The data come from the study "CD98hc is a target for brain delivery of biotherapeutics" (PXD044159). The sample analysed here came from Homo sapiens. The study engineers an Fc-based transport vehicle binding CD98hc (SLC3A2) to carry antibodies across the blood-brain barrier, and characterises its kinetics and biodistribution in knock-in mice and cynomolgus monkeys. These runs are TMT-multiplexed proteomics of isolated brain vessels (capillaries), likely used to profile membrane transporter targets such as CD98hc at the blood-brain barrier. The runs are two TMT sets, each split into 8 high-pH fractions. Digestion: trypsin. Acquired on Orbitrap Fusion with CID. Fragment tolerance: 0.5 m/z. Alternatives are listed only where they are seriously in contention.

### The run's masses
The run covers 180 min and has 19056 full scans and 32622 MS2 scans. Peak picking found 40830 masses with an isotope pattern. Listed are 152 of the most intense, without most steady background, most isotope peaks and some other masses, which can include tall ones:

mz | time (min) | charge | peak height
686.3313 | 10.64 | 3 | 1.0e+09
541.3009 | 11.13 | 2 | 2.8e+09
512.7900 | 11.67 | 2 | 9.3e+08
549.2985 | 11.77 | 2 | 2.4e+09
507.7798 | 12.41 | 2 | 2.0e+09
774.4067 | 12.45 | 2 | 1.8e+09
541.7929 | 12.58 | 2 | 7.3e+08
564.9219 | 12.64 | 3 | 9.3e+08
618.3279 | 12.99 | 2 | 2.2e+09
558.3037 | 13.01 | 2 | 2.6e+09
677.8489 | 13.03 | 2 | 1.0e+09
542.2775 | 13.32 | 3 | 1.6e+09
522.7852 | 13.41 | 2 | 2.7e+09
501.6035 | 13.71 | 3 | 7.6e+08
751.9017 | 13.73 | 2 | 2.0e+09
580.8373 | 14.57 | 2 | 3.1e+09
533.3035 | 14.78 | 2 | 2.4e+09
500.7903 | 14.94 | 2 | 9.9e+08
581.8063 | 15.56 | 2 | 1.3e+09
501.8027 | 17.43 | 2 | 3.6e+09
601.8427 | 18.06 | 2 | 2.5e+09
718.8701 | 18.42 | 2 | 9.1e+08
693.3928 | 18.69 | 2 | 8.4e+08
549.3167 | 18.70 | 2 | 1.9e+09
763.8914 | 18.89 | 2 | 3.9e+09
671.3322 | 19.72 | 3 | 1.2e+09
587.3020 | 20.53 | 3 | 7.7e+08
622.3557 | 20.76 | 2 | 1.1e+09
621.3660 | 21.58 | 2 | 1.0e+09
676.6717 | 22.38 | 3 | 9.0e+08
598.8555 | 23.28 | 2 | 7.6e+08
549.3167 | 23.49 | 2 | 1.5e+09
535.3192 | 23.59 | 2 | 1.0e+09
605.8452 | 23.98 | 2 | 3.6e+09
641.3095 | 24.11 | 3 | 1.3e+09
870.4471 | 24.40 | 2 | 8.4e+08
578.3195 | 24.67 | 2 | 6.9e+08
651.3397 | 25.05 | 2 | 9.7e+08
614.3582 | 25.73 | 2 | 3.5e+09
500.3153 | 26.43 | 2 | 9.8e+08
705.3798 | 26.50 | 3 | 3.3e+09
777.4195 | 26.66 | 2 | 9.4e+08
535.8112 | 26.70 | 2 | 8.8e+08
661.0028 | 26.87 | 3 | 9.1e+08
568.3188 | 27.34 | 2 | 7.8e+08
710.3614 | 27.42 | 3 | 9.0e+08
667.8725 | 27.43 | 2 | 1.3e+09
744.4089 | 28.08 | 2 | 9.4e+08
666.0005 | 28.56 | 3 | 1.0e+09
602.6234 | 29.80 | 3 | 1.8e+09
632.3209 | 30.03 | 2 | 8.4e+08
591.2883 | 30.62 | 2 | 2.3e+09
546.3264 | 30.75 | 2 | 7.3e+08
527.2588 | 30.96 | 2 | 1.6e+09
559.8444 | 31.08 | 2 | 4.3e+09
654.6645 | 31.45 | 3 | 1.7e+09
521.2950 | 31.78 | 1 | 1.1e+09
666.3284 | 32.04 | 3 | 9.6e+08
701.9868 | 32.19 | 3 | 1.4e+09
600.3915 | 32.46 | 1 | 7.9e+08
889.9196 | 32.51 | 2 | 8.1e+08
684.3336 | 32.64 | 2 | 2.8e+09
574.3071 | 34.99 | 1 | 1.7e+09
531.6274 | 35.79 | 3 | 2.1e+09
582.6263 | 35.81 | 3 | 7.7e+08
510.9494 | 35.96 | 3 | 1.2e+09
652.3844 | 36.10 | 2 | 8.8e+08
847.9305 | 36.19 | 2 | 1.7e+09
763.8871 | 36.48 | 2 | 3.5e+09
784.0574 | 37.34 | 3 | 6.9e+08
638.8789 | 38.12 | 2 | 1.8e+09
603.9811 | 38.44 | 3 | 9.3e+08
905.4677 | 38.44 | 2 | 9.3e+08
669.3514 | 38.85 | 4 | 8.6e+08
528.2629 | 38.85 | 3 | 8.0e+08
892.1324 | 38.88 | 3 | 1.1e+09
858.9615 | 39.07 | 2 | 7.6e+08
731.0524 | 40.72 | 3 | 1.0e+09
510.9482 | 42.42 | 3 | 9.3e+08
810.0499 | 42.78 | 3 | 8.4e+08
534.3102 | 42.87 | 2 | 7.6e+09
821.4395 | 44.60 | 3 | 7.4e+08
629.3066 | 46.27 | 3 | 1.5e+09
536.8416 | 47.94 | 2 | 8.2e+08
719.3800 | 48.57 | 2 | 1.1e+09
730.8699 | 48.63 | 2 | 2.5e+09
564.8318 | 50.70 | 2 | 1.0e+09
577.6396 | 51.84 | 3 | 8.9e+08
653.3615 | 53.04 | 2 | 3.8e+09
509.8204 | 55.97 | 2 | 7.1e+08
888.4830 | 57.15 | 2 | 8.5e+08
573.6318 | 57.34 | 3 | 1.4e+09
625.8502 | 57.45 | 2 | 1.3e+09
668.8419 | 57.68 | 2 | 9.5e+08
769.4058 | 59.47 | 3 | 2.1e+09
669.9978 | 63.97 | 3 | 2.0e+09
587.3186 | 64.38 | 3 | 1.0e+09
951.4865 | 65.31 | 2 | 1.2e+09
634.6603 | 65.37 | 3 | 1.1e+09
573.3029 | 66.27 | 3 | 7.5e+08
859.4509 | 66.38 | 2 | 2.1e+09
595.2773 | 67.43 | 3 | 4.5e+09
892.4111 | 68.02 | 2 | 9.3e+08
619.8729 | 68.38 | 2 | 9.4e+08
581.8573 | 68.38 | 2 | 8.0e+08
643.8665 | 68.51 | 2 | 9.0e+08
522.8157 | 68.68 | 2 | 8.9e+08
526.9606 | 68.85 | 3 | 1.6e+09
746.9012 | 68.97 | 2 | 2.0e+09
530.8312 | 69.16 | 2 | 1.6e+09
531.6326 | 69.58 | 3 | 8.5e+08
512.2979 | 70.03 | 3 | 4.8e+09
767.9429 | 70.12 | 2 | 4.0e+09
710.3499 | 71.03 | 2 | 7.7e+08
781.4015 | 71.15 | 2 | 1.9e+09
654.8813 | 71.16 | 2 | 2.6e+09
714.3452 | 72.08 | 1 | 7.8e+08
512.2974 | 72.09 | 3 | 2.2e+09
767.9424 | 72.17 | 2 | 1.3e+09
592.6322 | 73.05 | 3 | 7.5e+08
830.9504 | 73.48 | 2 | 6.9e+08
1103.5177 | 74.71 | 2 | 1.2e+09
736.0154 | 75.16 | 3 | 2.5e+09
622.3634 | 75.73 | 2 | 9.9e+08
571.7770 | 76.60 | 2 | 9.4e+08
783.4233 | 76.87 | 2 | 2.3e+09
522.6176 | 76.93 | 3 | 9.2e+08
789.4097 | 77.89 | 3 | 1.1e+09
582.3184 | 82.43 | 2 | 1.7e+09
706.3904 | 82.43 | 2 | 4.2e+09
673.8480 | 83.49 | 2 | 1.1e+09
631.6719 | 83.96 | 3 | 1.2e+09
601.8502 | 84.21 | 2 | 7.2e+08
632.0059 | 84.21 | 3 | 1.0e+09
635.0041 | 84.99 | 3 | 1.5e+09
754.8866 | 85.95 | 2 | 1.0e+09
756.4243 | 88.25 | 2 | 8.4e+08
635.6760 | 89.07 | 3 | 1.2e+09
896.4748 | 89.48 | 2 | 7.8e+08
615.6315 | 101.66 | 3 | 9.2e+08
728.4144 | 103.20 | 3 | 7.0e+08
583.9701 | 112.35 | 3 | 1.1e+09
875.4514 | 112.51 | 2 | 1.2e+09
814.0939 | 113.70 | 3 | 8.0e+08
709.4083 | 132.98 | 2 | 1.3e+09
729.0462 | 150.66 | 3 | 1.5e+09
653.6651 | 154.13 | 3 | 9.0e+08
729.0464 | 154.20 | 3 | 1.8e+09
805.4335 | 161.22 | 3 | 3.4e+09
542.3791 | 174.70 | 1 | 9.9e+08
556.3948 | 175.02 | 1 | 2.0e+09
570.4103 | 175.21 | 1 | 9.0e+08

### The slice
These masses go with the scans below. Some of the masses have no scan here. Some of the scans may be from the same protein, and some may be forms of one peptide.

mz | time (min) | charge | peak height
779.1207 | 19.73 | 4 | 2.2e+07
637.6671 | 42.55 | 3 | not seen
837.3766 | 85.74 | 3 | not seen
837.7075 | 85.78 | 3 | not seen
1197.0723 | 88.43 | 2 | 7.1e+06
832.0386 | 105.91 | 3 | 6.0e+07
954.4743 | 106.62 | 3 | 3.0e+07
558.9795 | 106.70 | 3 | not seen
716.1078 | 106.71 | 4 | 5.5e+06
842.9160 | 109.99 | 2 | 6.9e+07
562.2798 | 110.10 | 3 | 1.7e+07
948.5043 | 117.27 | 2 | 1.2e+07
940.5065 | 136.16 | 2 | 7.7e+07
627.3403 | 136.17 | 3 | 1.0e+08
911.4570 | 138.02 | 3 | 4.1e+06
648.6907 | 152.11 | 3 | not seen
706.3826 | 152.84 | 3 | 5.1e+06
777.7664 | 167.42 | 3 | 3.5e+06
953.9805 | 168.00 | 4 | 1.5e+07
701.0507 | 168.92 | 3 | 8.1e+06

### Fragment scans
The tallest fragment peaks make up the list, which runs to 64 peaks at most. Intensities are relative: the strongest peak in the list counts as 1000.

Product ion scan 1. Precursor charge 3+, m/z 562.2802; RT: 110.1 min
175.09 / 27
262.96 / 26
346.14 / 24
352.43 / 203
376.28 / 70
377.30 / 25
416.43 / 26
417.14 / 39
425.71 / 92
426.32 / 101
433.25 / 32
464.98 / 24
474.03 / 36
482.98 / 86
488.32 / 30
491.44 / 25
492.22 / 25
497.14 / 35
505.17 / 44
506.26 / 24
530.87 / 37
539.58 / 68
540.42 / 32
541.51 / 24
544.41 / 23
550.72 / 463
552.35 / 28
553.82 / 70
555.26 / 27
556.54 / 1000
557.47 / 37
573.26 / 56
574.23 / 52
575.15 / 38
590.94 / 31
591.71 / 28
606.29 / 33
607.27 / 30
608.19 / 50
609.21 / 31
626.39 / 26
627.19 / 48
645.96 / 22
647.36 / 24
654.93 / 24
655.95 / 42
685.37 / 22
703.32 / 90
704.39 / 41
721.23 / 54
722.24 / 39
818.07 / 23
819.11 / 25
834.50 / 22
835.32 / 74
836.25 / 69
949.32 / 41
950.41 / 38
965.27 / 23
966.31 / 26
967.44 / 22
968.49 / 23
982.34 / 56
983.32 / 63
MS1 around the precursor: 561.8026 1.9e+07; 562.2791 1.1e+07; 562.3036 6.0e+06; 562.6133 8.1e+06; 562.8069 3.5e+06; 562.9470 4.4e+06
Ranked matches:
1) FDTDELNFPTEK[+229.1629] | 99%
Identified fragments: 262.96 is b2, 352.43 is y4²⁺ or b6-H2O²⁺, 376.28 is y1, 377.30 is y1 13C, 425.71 is y5²⁺, 482.98 is y6²⁺, 505.17 is y2, 556.54 is precursor-H2O³⁺, 606.29 is y3, 608.19 is b5, 685.37 is y4-H2O, 703.32 is y4, 704.39 is y4 13C, 721.23 is b6, 835.32 is b7, 982.34 is b8

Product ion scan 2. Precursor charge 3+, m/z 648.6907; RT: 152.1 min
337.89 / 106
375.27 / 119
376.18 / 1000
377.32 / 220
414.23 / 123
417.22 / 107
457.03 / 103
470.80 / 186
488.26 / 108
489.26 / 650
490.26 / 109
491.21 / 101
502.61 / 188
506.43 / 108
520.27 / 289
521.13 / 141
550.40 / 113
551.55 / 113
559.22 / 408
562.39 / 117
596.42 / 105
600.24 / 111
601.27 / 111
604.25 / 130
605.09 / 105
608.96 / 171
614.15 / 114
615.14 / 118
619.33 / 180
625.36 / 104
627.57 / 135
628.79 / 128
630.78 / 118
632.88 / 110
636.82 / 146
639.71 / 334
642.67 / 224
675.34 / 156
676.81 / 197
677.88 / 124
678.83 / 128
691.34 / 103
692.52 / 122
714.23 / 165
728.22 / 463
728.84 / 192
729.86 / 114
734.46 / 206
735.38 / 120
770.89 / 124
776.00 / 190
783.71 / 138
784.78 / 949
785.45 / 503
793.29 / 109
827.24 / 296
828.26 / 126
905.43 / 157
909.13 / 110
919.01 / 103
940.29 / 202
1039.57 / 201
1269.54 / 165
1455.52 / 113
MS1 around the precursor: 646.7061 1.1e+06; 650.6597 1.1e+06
Ranked matches:
1) VQSDGQIVLVDDWIK[+229.1629] | 99%
Identified fragments: 376.18 is y1, 377.32 is y1 13C, 414.23 is b8²⁺, 470.80 is b9²⁺, 489.26 is y2, 490.26 is y2 13C, 520.27 is b10²⁺, 550.40 is y7-H2O²⁺, 559.22 is y7²⁺, 608.96 is y8²⁺, 615.14 is b6, 642.67 is precursor-H2O³⁺, 675.34 is y3, 728.22 is b7 or b13²⁺, 776.00 is b14-H2O²⁺, 784.78 is b14²⁺, 827.24 is b8, 828.26 is b8 13C, 905.43 is y5, 1039.57 is b10, 1269.54 is b12

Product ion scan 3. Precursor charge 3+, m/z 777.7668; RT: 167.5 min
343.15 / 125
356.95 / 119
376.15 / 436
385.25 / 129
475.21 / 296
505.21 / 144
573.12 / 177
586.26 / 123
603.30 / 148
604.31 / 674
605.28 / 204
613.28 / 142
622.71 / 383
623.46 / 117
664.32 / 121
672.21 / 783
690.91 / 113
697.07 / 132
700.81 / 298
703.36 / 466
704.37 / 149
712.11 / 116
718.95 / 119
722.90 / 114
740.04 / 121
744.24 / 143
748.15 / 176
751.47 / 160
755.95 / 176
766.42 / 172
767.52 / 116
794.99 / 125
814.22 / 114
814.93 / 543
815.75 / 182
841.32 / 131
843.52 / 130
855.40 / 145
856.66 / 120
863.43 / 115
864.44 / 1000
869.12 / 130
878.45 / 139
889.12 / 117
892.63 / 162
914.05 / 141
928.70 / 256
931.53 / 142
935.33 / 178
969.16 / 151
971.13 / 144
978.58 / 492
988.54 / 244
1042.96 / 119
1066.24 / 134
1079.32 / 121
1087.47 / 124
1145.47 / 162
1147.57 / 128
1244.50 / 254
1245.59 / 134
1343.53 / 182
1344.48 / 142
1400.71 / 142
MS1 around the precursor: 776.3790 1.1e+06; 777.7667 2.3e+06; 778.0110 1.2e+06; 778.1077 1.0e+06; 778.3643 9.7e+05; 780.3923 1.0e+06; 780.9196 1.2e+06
Ranked matches:
1) [+229.1629]-MQ[+0.9840]INAEEVVVGDLVEVK[+229.1629] | 70%
2) [+229.1629]-MQIN[+0.9840]AEEVVVGDLVEVK[+229.1629] | 25%
Identified fragments (top candidate): 376.15 is y1, 475.21 is y2, 573.12 is b8²⁺, 586.26 is b3-NH3 or y3-H2O, 603.30 is b3, 604.31 is y3, 605.28 is y3 13C, 622.71 is b9²⁺, 672.21 is b10²⁺, 700.81 is b11²⁺, 703.36 is y4, 704.37 is y4 13C, 814.93 is b13²⁺, 855.40 is b14-H2O²⁺, 864.44 is b14²⁺, 931.53 is y6, 978.58 is b16²⁺, 988.54 is y7, 1087.47 is y8, 1145.47 is b8, 1244.50 is b9, 1245.59 is b9 13C, 1343.53 is b10, 1344.48 is b10 13C, 1400.71 is b11

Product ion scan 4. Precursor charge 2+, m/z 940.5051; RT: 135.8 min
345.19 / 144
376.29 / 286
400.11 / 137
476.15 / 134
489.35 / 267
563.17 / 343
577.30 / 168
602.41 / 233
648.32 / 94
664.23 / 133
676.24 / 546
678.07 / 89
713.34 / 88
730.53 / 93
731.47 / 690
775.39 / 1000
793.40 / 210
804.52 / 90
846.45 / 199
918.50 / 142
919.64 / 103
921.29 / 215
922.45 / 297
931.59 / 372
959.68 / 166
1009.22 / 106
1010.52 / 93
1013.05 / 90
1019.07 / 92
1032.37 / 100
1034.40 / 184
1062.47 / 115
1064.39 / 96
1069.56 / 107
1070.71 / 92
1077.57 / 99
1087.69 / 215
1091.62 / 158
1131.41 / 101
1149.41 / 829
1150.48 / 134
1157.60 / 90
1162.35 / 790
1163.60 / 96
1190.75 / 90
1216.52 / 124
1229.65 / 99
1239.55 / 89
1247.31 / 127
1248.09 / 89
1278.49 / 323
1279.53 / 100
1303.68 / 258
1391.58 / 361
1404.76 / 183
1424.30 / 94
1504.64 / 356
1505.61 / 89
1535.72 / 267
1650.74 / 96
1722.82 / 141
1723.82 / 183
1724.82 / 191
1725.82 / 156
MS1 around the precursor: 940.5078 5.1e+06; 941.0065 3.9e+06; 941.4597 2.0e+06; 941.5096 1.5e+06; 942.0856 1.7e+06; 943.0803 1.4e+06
Ranked matches:
1) [+229.1629]-DMTSEQLDEILK[+229.1629] | 99%
Identified fragments: 345.19 is b1, 376.29 is y1, 476.15 is b2, 489.35 is y2, 577.30 is b3, 602.41 is y3, 664.23 is b4, 713.34 is y4-H2O, 731.47 is y4, 775.39 is b5-H2O, 793.40 is b5, 846.45 is y5, 921.29 is b6, 931.59 is precursor-H2O²⁺, 959.68 is y6, 1034.40 is b7, 1069.56 is y7-H2O, 1070.71 is y7-H2O 13C, 1087.69 is y7, 1131.41 is b8-H2O, 1149.41 is b8, 1150.48 is b8 13C, 1216.52 is y8, 1278.49 is b9, 1279.53 is b9 13C, 1303.68 is y9, 1391.58 is b10, 1404.76 is y10, 1504.64 is b11, 1505.61 is b11 13C, 1535.72 is y11

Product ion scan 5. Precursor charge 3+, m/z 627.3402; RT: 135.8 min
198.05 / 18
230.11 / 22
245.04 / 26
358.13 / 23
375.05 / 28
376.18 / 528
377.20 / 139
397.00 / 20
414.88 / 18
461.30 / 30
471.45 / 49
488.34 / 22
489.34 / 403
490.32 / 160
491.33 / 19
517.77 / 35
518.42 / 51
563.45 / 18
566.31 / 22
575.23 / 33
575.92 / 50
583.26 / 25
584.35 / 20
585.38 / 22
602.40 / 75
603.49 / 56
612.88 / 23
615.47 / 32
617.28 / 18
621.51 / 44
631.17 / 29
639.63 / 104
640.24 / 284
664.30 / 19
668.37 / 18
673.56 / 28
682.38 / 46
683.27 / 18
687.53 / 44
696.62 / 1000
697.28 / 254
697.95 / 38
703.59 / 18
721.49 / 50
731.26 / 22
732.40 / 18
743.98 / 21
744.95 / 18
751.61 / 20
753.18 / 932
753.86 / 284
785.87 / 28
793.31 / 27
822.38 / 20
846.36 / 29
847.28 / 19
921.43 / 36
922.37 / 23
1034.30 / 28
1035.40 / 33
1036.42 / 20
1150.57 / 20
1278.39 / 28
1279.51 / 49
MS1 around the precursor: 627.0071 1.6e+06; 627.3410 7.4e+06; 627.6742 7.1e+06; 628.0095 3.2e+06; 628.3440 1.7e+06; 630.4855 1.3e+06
Same neutral mass as scan 4, in a different charge state and at about the same time. Recurring here: that scan's b5, b6, b7, b9, y1, y2, y3 and y5.
Ranked matches:
1) [+229.1629]-DMTSEQLDEILK[+229.1629] | 99%
Identified fragments: 376.18 is y1, 377.20 is y1 13C, 461.30 is b6²⁺, 489.34 is y2, 490.32 is y2 13C, 517.77 is b7²⁺, 566.31 is b8-H2O²⁺, 575.23 is b8²⁺, 585.38 is y3-NH3, 602.40 is y3, 621.51 is precursor-H2O³⁺, 640.24 is b9²⁺, 664.30 is b4, 696.62 is b10²⁺, 743.98 is b11-H2O²⁺, 753.18 is b11²⁺, 793.31 is b5, 846.36 is y5, 847.28 is y5 13C, 921.43 is b6, 922.37 is b6 13C, 1034.30 is b7, 1278.39 is b9

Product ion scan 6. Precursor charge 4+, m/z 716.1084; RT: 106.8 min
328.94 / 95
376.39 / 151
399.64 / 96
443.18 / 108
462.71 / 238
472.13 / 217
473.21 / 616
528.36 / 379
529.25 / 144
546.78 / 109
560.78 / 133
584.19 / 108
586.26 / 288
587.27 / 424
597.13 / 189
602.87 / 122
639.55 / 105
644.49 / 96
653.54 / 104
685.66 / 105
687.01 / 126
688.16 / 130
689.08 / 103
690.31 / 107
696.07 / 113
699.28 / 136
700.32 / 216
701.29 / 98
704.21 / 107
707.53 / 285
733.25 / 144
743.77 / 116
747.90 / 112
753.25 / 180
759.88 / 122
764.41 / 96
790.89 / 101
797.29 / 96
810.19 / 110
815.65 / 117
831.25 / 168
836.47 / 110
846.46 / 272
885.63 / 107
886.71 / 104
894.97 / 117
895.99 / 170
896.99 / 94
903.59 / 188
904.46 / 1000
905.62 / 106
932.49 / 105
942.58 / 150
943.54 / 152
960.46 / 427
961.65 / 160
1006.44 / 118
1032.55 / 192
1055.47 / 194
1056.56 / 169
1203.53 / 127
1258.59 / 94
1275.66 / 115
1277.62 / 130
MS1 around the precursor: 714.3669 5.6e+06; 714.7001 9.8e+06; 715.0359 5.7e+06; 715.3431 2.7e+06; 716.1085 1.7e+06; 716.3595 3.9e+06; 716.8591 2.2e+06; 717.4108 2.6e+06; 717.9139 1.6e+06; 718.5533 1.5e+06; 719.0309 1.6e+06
Ranked matches:
1) [+229.1629]-VIQEVSGLPSEGASEGNQYTPDAQR | 90%
Identified fragments: 528.36 is b8²⁺, 586.26 is y5, 699.28 is b4, 885.63 is b16²⁺ or b6, 942.58 is b7 or b17²⁺, 960.46 is y18²⁺, 1006.44 is b18²⁺, 1032.55 is y20²⁺, 1055.47 is b8

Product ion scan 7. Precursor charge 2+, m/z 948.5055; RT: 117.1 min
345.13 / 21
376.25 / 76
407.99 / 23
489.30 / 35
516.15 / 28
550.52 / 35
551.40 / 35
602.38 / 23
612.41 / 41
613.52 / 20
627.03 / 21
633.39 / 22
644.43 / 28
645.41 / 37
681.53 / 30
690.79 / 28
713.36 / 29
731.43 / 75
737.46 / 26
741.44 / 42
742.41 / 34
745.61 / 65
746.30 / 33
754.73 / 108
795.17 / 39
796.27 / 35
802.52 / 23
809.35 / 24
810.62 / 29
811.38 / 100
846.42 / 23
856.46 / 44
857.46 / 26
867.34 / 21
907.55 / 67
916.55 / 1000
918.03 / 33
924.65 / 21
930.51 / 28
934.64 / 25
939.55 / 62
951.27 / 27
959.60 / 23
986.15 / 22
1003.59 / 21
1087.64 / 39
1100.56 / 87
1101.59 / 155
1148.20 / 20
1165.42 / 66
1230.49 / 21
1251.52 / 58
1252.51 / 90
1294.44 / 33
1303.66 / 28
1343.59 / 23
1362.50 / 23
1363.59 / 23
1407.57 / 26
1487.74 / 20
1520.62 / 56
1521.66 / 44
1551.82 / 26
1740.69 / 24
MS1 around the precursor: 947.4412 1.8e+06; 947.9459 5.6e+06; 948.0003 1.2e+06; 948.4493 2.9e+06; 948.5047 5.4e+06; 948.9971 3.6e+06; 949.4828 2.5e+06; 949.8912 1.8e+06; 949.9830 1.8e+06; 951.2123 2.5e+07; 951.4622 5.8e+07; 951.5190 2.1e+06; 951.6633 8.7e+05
Against scan 5, the neutral mass is about 16.00 Da heavier. The peaks in common include scan 5's y1, y2, y3 and y5. Shifted by that mass: scan 5's b5 to 809.35, b9 to 1294.44.
Ranked matches:
1) [+229.1629]-DM[+15.9949]TSEQLDEILK[+229.1629] | 90%
Identified fragments: 345.13 is b1, 376.25 is y1, 489.30 is y2, 602.38 is y3, 713.36 is y4-H2O, 731.43 is y4, 809.35 is b5, 846.42 is y5, 939.55 is precursor-H2O²⁺, 959.60 is y6, 1087.64 is y7, 1165.42 is b8, 1294.44 is b9, 1303.66 is y9, 1407.57 is b10, 1520.62 is b11, 1521.66 is b11 13C, 1551.82 is y11

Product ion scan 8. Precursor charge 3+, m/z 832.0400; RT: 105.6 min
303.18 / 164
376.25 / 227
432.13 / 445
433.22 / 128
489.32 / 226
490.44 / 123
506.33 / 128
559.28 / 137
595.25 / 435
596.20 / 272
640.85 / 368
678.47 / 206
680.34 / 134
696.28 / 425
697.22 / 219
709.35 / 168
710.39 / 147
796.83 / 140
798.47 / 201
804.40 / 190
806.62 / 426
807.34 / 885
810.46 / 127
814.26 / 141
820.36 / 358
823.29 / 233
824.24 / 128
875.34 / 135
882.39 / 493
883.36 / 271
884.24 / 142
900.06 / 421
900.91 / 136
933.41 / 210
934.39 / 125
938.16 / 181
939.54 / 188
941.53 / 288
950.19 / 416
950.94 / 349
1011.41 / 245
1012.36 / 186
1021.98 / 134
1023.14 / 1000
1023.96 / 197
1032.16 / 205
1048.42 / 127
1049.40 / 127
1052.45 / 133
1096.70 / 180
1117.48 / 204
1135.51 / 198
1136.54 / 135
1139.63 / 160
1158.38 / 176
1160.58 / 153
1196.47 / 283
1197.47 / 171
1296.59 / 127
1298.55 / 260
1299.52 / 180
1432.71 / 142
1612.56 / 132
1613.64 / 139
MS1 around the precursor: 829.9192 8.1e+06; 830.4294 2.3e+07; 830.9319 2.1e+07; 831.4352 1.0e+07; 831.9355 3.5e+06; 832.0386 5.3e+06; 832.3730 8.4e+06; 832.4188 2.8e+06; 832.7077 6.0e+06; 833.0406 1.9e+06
Ranked matches:
1) [+229.1629]-TMNDLEDSYGQEWTYEQR | 99%
Identified fragments: 303.18 is y2, 432.13 is y3, 433.22 is y3 13C, 506.33 is y7²⁺, 559.28 is b3-NH3, 595.25 is y4, 640.85 is b9-H2O²⁺, 678.47 is b10²⁺, 680.34 is y10²⁺, 696.28 is y5, 697.22 is y5 13C, 804.40 is b5, 807.34 is b12²⁺, 882.39 is y6, 883.36 is y6 13C, 900.06 is b13²⁺, 933.41 is b6, 934.39 is b6 13C, 941.53 is b14-H2O²⁺, 950.19 is b14²⁺, 1011.41 is y7, 1012.36 is y7 13C, 1023.14 is b15-H2O²⁺, 1032.16 is b15²⁺, 1048.42 is b7, 1096.70 is b16²⁺, 1117.48 is b8-H2O, 1135.51 is b8, 1136.54 is b8 13C, 1160.58 is b17²⁺, 1196.47 is y9, 1197.47 is y9 13C, 1298.55 is b9, 1299.52 is b9 13C, 1612.56 is b12, 1613.64 is b12 13C

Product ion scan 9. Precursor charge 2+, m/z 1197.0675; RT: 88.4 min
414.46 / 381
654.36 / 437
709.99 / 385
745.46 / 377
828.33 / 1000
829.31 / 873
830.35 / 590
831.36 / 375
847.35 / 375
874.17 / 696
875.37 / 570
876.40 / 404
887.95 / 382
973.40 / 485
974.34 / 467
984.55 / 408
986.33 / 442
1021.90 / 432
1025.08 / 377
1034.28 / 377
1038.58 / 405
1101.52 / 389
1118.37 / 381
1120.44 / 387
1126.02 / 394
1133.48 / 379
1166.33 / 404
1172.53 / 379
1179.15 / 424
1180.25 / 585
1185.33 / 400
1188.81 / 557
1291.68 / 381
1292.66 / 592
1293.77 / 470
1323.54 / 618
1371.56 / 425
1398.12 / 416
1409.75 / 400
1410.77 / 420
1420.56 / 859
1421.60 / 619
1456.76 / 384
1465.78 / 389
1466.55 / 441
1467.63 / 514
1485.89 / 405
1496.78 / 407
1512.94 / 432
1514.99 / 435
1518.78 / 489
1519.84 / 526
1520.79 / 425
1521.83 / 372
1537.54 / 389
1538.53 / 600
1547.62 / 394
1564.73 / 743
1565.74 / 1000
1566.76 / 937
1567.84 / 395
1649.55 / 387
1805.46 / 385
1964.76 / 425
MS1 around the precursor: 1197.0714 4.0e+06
Ranked matches:
1) [+229.1629]-AENNSEVGASGYGVPGPTWDR as its M+1 isotope | 30%
Identified fragments: 745.46 is b5, 828.33 is y7, 973.40 is b7, 984.55 is y9, 1101.52 is b9, 1291.68 is y12, 1465.78 is b13, 1518.78 is y15, 1519.84 is y15 13C, 1564.73 is b14

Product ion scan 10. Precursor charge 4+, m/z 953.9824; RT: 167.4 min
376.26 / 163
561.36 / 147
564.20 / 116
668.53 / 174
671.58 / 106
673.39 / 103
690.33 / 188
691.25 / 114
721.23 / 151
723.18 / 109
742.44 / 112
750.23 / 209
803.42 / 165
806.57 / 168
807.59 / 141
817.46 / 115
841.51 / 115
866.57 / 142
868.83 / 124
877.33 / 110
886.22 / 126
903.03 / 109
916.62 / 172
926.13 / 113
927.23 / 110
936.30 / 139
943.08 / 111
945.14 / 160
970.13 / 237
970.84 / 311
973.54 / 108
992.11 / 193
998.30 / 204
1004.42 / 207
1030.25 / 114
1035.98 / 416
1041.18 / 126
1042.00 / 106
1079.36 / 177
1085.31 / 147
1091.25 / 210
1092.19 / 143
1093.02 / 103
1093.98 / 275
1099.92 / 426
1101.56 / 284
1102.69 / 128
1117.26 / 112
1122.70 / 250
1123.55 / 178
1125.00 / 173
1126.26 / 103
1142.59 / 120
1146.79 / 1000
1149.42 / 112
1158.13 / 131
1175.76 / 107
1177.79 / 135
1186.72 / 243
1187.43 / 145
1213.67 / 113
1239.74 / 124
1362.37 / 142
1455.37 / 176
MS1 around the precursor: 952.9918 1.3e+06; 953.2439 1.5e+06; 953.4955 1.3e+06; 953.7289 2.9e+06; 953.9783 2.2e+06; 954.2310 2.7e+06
Ranked matches:
1) [+229.1629]-EEQEVQATLESEEVDLNAGLHGNWTLENAK[+229.1629] as its M+1 isotope | 60%
Identified fragments: 376.26 is y1, 561.36 is y3, 673.39 is y4-NH3, 690.33 is y4, 803.42 is y5, 973.54 is b15²⁺, 1030.25 is b16²⁺, 1041.18 is y17²⁺, 1122.70 is b18²⁺, 1213.67 is y20²⁺

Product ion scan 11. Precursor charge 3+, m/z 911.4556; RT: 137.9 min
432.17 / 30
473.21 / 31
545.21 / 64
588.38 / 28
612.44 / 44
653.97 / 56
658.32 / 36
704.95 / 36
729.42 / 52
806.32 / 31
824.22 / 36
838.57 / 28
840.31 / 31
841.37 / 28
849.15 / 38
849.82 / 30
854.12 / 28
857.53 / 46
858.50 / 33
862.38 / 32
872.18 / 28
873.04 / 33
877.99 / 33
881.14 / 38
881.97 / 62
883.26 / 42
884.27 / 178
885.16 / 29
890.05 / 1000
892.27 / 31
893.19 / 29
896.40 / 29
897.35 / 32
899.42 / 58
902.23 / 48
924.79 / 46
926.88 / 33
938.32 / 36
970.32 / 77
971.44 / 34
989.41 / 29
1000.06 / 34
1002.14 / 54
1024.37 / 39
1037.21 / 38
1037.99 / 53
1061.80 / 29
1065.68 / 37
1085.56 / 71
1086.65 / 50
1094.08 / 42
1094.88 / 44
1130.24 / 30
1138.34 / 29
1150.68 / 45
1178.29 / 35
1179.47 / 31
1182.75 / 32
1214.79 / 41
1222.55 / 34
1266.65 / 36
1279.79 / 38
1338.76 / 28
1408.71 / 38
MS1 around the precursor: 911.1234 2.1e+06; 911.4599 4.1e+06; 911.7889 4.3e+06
Ranked matches:
1) [+229.1629]-NELM[+15.9949]YQLEQDHDLQAILQER as its M+1 isotope | 90%
Identified fragments: 432.17 is y3, 473.21 is b2, 545.21 is y4, 658.32 is y5, 729.42 is y6, 857.53 is y7, 896.40 is b5, 1000.06 is y16²⁺, 1024.37 is b6, 1085.56 is y9, 1086.65 is y9 13C, 1094.08 is b16²⁺, 1130.24 is y18²⁺, 1150.68 is b17²⁺, 1222.55 is y10, 1266.65 is b8

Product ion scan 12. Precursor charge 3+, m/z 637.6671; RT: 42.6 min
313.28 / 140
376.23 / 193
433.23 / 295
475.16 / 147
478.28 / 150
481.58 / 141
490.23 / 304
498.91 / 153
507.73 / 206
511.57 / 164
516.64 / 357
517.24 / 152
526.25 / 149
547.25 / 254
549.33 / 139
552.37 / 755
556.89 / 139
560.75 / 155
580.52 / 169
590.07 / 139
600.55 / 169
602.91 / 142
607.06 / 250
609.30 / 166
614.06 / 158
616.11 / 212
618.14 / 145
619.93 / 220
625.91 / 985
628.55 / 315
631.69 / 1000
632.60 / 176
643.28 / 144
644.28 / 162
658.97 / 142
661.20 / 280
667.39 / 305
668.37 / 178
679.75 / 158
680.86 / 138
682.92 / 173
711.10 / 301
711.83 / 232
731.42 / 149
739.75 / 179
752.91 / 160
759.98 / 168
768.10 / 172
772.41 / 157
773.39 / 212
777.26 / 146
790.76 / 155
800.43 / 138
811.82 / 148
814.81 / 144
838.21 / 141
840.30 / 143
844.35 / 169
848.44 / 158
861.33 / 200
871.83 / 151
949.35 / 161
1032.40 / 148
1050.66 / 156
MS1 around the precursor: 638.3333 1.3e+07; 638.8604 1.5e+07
Ranked matches:
1) [+229.1629]-EYSPAATTAENGGGK[+229.1629] | 99%
Identified fragments: 376.23 is y1, 433.23 is y2, 475.16 is b7²⁺, 490.23 is y3, 516.64 is b8-H2O²⁺, 547.25 is y4, 552.37 is b9-H2O²⁺, 609.30 is b3, 625.91 is b10²⁺, 631.69 is precursor-H2O³⁺, 644.28 is y5-NH3, 661.20 is y5, 682.92 is b11²⁺, 711.10 is b12²⁺, 739.75 is b13²⁺, 777.26 is b5 or y14²⁺, 848.44 is b6, 861.33 is y7, 949.35 is b7, 1032.40 is b8-H2O

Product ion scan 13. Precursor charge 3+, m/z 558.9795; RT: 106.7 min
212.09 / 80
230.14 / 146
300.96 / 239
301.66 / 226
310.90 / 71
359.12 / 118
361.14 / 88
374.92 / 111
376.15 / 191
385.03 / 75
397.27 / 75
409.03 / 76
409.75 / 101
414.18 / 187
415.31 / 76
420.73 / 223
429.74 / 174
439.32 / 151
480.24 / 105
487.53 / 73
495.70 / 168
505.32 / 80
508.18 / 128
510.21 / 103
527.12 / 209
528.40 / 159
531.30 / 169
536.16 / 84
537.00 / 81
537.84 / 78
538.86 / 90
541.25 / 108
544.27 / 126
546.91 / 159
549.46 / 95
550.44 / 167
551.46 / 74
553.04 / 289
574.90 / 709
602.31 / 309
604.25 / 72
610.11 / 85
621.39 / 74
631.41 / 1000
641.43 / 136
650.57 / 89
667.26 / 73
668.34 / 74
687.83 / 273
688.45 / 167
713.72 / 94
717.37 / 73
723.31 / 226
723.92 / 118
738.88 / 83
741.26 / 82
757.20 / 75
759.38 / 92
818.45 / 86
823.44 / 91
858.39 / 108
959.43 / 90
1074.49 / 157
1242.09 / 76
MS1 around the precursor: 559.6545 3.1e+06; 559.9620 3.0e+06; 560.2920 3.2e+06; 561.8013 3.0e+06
Ranked matches:
1) DNALLSAIEESRK[+229.1629] | 99%
Identified fragments: 212.09 is b2-H2O, 230.14 is b2, 300.96 is b3, 359.12 is y1-NH3, 374.92 is y4²⁺, 376.15 is y1, 414.18 is b4, 439.32 is y5²⁺, 495.70 is y6²⁺, 510.21 is b5-NH3, 527.12 is b5, 531.30 is y7²⁺, 553.04 is precursor-H2O³⁺, 574.90 is y8²⁺, 602.31 is y3-NH3, 631.41 is y9²⁺, 641.43 is b12-H2O²⁺, 650.57 is b12²⁺, 667.26 is b7-H2O, 668.34 is b7-NH3, 687.83 is y10²⁺, 723.31 is y11²⁺

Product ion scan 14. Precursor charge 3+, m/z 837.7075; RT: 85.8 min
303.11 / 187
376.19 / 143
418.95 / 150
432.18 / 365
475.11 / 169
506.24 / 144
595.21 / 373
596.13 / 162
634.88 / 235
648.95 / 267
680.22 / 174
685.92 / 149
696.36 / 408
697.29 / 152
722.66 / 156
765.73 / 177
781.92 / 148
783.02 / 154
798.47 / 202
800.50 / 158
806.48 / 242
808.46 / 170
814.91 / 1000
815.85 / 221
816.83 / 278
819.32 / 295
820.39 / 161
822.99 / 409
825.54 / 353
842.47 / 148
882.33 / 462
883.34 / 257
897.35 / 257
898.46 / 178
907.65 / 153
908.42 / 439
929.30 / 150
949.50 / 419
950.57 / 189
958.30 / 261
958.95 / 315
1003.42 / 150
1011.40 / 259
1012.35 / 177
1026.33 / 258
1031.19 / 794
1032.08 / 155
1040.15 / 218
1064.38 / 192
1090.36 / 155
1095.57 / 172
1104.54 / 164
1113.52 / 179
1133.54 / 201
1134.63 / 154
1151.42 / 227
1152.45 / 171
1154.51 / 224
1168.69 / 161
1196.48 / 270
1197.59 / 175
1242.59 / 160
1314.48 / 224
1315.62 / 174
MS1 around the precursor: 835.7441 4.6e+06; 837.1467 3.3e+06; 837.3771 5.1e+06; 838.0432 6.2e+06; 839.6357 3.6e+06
Ranked matches:
1) [+229.1629]-TM[+15.9949]NDLEDSYGQEWTYEQR as its M+1 isotope | 99%
Identified fragments: 303.11 is y2, 432.18 is y3, 506.24 is y7²⁺, 595.21 is y4, 596.13 is y4 13C, 648.95 is b9-H2O²⁺, 680.22 is y10²⁺, 696.36 is y5, 697.29 is y5 13C, 814.91 is b12²⁺, 882.33 is y6, 883.34 is y6 13C, 949.50 is b14-H2O²⁺ or b6, 958.30 is b14²⁺, 1011.40 is y7, 1012.35 is y7 13C, 1031.19 is b15-H2O²⁺, 1040.15 is b15²⁺, 1064.38 is b7, 1090.36 is y17²⁺, 1095.57 is b16-H2O²⁺, 1104.54 is b16²⁺, 1133.54 is b8-H2O, 1134.63 is b8-H2O 13C, 1151.42 is b8, 1152.45 is b8 13C, 1168.69 is b17²⁺, 1196.48 is y9, 1197.59 is y9 13C, 1314.48 is b9, 1315.62 is b9 13C

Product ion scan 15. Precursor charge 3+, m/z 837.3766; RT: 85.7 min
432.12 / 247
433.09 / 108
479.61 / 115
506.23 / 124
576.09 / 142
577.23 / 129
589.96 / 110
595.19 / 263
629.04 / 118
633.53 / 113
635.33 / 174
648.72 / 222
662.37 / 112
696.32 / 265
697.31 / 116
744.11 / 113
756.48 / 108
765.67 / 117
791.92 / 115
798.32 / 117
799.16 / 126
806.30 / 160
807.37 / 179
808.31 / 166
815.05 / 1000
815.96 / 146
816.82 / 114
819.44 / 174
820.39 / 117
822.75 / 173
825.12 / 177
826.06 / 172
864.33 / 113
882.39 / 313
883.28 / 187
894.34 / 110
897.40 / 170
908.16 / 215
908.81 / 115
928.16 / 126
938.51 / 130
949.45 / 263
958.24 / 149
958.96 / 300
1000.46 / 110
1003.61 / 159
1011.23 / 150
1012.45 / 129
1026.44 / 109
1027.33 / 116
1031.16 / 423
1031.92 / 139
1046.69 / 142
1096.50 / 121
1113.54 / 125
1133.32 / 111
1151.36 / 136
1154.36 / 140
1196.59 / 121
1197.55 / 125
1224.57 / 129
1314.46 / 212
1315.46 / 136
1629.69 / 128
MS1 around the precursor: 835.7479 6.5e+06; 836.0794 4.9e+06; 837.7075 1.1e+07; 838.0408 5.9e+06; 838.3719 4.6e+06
Relative to scan 8, this peptide measures about 16.01 Da heavier. Recurring here: that scan's y3, y4, y5, y6, y7, y7²⁺ and y9. Shifted by that mass, divided by the ion's charge: scan 8's b6 to 949.45, b8 to 1151.36, b9 to 1314.46, b12²⁺ to 815.05, b13²⁺ to 908.16.
Ranked matches:
1) [+229.1629]-TM[+15.9949]NDLEDSYGQEWTYEQR | 90%
Identified fragments: 432.12 is y3, 506.23 is y7²⁺, 595.19 is y4, 648.72 is b9-H2O²⁺, 696.32 is y5, 697.31 is y5 13C, 815.05 is b12²⁺, 864.33 is y6-H2O, 882.39 is y6, 883.28 is y6 13C, 908.16 is b13²⁺, 949.45 is b6, 958.24 is b14²⁺, 1011.23 is y7, 1031.16 is b15-H2O²⁺, 1151.36 is b8, 1196.59 is y9, 1314.46 is b9, 1315.46 is b9 13C

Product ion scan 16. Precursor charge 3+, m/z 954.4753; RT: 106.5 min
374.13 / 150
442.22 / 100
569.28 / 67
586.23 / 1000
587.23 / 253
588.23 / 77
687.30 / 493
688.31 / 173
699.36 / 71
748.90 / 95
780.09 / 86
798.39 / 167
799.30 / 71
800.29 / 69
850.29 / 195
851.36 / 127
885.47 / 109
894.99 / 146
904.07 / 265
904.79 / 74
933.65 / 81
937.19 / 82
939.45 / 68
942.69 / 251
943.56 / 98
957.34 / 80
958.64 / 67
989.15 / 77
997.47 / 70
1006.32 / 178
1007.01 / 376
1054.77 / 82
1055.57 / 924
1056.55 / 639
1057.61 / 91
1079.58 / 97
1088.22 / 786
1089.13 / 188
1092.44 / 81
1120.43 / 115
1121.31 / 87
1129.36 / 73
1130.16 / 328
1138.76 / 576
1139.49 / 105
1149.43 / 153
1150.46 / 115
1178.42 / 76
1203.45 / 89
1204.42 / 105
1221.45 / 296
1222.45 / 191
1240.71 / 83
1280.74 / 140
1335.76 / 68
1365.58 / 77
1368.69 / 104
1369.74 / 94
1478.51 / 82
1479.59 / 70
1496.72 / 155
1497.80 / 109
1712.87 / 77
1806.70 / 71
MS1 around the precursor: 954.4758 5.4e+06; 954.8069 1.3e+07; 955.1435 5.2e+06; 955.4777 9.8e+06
The same neutral mass as scan 6, in a different charge state and at about the same time. The peaks in common include scan 6's b4, b8, b18²⁺ and y5.
Ranked matches:
1) [+229.1629]-VIQEVSGLPSEGASEGNQYTPDAQR | 99%
Identified fragments: 374.13 is y3, 442.22 is b2, 569.28 is y5-NH3, 586.23 is y5, 587.23 is y5 13C, 687.30 is y6, 688.31 is y6 13C, 699.36 is b4, 748.90 is b13²⁺, 798.39 is b5, 799.30 is b5 13C, 850.29 is y7, 851.36 is y7 13C, 885.47 is b6, 894.99 is y17-H2O²⁺, 904.07 is y17²⁺, 933.65 is b17-H2O²⁺, 942.69 is b17²⁺, 989.15 is y19²⁺, 997.47 is b18-H2O²⁺, 1006.32 is b18²⁺, 1055.57 is b8, 1056.55 is b8 13C, 1088.22 is b19²⁺, 1092.44 is y9, 1129.36 is b20-H2O²⁺, 1138.76 is b20²⁺, 1149.43 is y10, 1150.46 is y10 13C, 1365.58 is y12, 1368.69 is b11, 1369.74 is b11 13C, 1496.72 is b13, 1497.80 is b13 13C, 1712.87 is b15, 1806.70 is y17

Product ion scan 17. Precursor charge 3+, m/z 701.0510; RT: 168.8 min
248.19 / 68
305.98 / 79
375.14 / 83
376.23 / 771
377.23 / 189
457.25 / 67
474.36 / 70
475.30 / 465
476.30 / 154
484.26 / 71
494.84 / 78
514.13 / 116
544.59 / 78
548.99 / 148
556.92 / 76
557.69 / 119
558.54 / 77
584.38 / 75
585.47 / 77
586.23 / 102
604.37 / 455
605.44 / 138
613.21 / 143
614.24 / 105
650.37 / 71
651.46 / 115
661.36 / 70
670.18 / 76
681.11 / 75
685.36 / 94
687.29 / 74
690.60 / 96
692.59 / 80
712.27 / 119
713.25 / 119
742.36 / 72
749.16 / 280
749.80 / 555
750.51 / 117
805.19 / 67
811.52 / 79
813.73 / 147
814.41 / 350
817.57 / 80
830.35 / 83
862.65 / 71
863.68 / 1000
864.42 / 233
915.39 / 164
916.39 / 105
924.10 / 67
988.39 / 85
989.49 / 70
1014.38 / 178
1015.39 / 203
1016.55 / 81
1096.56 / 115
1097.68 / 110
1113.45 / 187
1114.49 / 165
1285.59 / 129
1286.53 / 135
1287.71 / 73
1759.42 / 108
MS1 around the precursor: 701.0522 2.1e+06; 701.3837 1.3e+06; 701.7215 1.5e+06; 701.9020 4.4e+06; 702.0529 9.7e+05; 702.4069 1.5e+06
Ranked matches:
1) MQINAEEVVVGDLVEVK[+229.1629] | 99%
Identified fragments: 376.23 is y1, 377.23 is y1 13C, 457.25 is y2-H2O, 475.30 is y2, 476.30 is y2 13C, 494.84 is y7²⁺, 544.59 is y8²⁺, 557.69 is b10²⁺, 586.23 is b11²⁺, 604.37 is y3, 605.44 is y3 13C, 670.18 is b6-NH3, 685.36 is y4-H2O, 687.29 is b6, 749.80 is b14²⁺, 813.73 is b15²⁺, 863.68 is b16²⁺, 915.39 is b8, 916.39 is b8 13C, 1014.38 is b9, 1113.45 is b10, 1114.49 is b10 13C, 1285.59 is b12

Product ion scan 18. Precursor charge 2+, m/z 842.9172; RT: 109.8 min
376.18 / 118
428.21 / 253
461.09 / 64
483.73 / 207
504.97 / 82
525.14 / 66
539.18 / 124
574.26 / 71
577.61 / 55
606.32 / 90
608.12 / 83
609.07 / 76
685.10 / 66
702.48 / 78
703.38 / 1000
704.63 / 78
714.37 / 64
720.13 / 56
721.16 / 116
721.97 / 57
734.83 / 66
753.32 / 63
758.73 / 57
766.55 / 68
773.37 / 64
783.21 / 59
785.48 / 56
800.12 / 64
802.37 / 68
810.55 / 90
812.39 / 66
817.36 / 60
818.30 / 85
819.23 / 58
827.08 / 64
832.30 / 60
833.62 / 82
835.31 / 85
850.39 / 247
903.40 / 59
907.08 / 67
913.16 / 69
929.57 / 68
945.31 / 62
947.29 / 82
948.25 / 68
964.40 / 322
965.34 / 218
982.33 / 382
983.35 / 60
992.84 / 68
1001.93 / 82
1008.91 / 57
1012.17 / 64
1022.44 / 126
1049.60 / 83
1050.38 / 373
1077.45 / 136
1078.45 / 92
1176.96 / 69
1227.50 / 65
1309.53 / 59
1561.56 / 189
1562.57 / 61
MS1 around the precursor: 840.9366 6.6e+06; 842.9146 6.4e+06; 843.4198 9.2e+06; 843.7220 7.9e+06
The same neutral mass as scan 1, at another charge and at about the same time. Shared peaks include that scan's b5, b6, b7, b8, y1, y3 and y4.
Ranked matches:
1) FDTDELNFPTEK[+229.1629] | 99%
Identified fragments: 376.18 is y1, 461.09 is b4-H2O, 539.18 is y7²⁺, 606.32 is y3, 608.12 is b5, 703.38 is y4, 721.16 is b6, 721.97 is b6 13C, 817.36 is b7-H2O, 818.30 is b7-NH3, 819.23 is b7-NH3 13C, 832.30 is y5-H2O, 833.62 is precursor-H2O²⁺, 835.31 is b7, 850.39 is y5, 964.40 is y6, 982.33 is b8, 983.35 is b8 13C, 1077.45 is y7, 1078.45 is y7 13C, 1309.53 is b11

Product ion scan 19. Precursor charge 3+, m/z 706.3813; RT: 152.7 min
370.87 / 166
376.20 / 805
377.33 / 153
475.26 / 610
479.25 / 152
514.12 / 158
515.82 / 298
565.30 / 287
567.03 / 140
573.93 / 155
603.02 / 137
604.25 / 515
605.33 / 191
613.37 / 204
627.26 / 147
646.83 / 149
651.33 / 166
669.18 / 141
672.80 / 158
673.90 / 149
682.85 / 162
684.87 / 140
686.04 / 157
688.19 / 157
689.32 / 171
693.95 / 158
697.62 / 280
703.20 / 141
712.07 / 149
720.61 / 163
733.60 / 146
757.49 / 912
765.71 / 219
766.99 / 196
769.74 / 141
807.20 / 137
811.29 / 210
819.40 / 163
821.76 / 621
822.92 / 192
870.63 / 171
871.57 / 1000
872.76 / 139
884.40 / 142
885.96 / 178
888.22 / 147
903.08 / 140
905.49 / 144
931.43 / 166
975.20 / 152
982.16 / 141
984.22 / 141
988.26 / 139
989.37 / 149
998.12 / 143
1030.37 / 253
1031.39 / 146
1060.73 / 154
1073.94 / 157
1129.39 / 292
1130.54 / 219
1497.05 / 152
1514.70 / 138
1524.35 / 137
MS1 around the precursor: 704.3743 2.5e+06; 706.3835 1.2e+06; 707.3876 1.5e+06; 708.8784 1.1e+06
Compared with scan 17, this peptide measures about 15.99 Da heavier. The peaks in common include scan 17's y1, y2 and y3. Moved by the same mass, divided by the ion's charge: that scan's b6 to 703.20, b9 to 1030.37, b10 to 1129.39, b10²⁺ to 565.30, b14²⁺ to 757.49.
Ranked matches:
1) M[+15.9949]QINAEEVVVGDLVEVK[+229.1629] | 99%
Identified fragments: 376.20 is y1, 377.33 is y1 13C, 475.26 is y2, 515.82 is b9²⁺, 565.30 is b10²⁺, 604.25 is y3, 605.33 is y3 13C, 651.33 is b12²⁺, 703.20 is b6, 757.49 is b14²⁺, 821.76 is b15²⁺, 871.57 is b16²⁺, 931.43 is y6, 1030.37 is b9, 1031.39 is b9 13C, 1129.39 is b10, 1130.54 is b10 13C

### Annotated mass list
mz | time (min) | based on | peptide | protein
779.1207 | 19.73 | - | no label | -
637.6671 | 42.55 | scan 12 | [+229.1629]-EYSPAATTAENGGGK[+229.1629] | ATP1A2
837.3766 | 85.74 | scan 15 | [+229.1629]-TM[+15.9949]NDLEDSYGQEWTYEQR | ATP1A2
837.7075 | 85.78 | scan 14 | [+229.1629]-TM[+15.9949]NDLEDSYGQEWTYEQR as its M+1 isotope | ATP1A2
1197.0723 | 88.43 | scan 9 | [+229.1629]-AENNSEVGASGYGVPGPTWDR as its M+1 isotope (only a guess) | DHX9, if the peptide is right
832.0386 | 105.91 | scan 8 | [+229.1629]-TMNDLEDSYGQEWTYEQR | ATP1A2
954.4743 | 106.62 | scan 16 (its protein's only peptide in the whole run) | [+229.1629]-VIQEVSGLPSEGASEGNQYTPDAQR | AFAP1L2 (rests on one peptide)
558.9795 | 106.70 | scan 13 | DNALLSAIEESRK[+229.1629] | NUP93
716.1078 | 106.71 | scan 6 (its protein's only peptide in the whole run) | [+229.1629]-VIQEVSGLPSEGASEGNQYTPDAQR | AFAP1L2 (rests on one peptide)
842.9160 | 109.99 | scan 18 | FDTDELNFPTEK[+229.1629] | ATP1A2
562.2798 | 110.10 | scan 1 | FDTDELNFPTEK[+229.1629] | ATP1A2
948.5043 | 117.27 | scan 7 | [+229.1629]-DM[+15.9949]TSEQLDEILK[+229.1629] | ATP1A2
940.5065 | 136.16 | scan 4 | [+229.1629]-DMTSEQLDEILK[+229.1629] | ATP1A2
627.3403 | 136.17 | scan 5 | [+229.1629]-DMTSEQLDEILK[+229.1629] | ATP1A2
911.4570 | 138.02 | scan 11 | [+229.1629]-NELM[+15.9949]YQLEQDHDLQAILQER as its M+1 isotope | DHX9
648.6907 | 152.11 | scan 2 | VQSDGQIVLVDDWIK[+229.1629] | DHX9
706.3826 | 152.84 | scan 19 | M[+15.9949]QINAEEVVVGDLVEVK[+229.1629] | ATP1A2
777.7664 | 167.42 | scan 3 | [+229.1629]-MQ[+0.9840]INAEEVVVGDLVEVK[+229.1629] (site uncertain) | ATP1A2
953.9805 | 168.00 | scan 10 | [+229.1629]-EEQEVQATLESEEVDLNAGLHGNWTLENAK[+229.1629] as its M+1 isotope (uncertain) | DHX9, if the peptide is right
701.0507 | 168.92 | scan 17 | MQINAEEVVVGDLVEVK[+229.1629] | ATP1A2

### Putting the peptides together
- Scans 1, 3, 4, 5, 7, 8, 12, 14, 15, 17, 18 and 19: 5 peptides of Sodium/potassium-transporting ATPase subunit alpha-2 (ATP1A2, P50993). These scans cover residues 8-22, 176-192, 568-579, 669-680 and 891-908 of its 1020 residues.
- Scans 2 and 11: 2 peptides of ATP-dependent RNA helicase A (DHX9, Q08211). These scans cover residues 366-385 and 1075-1089 of its 1270 residues. Scans 9 and 10 may belong here too.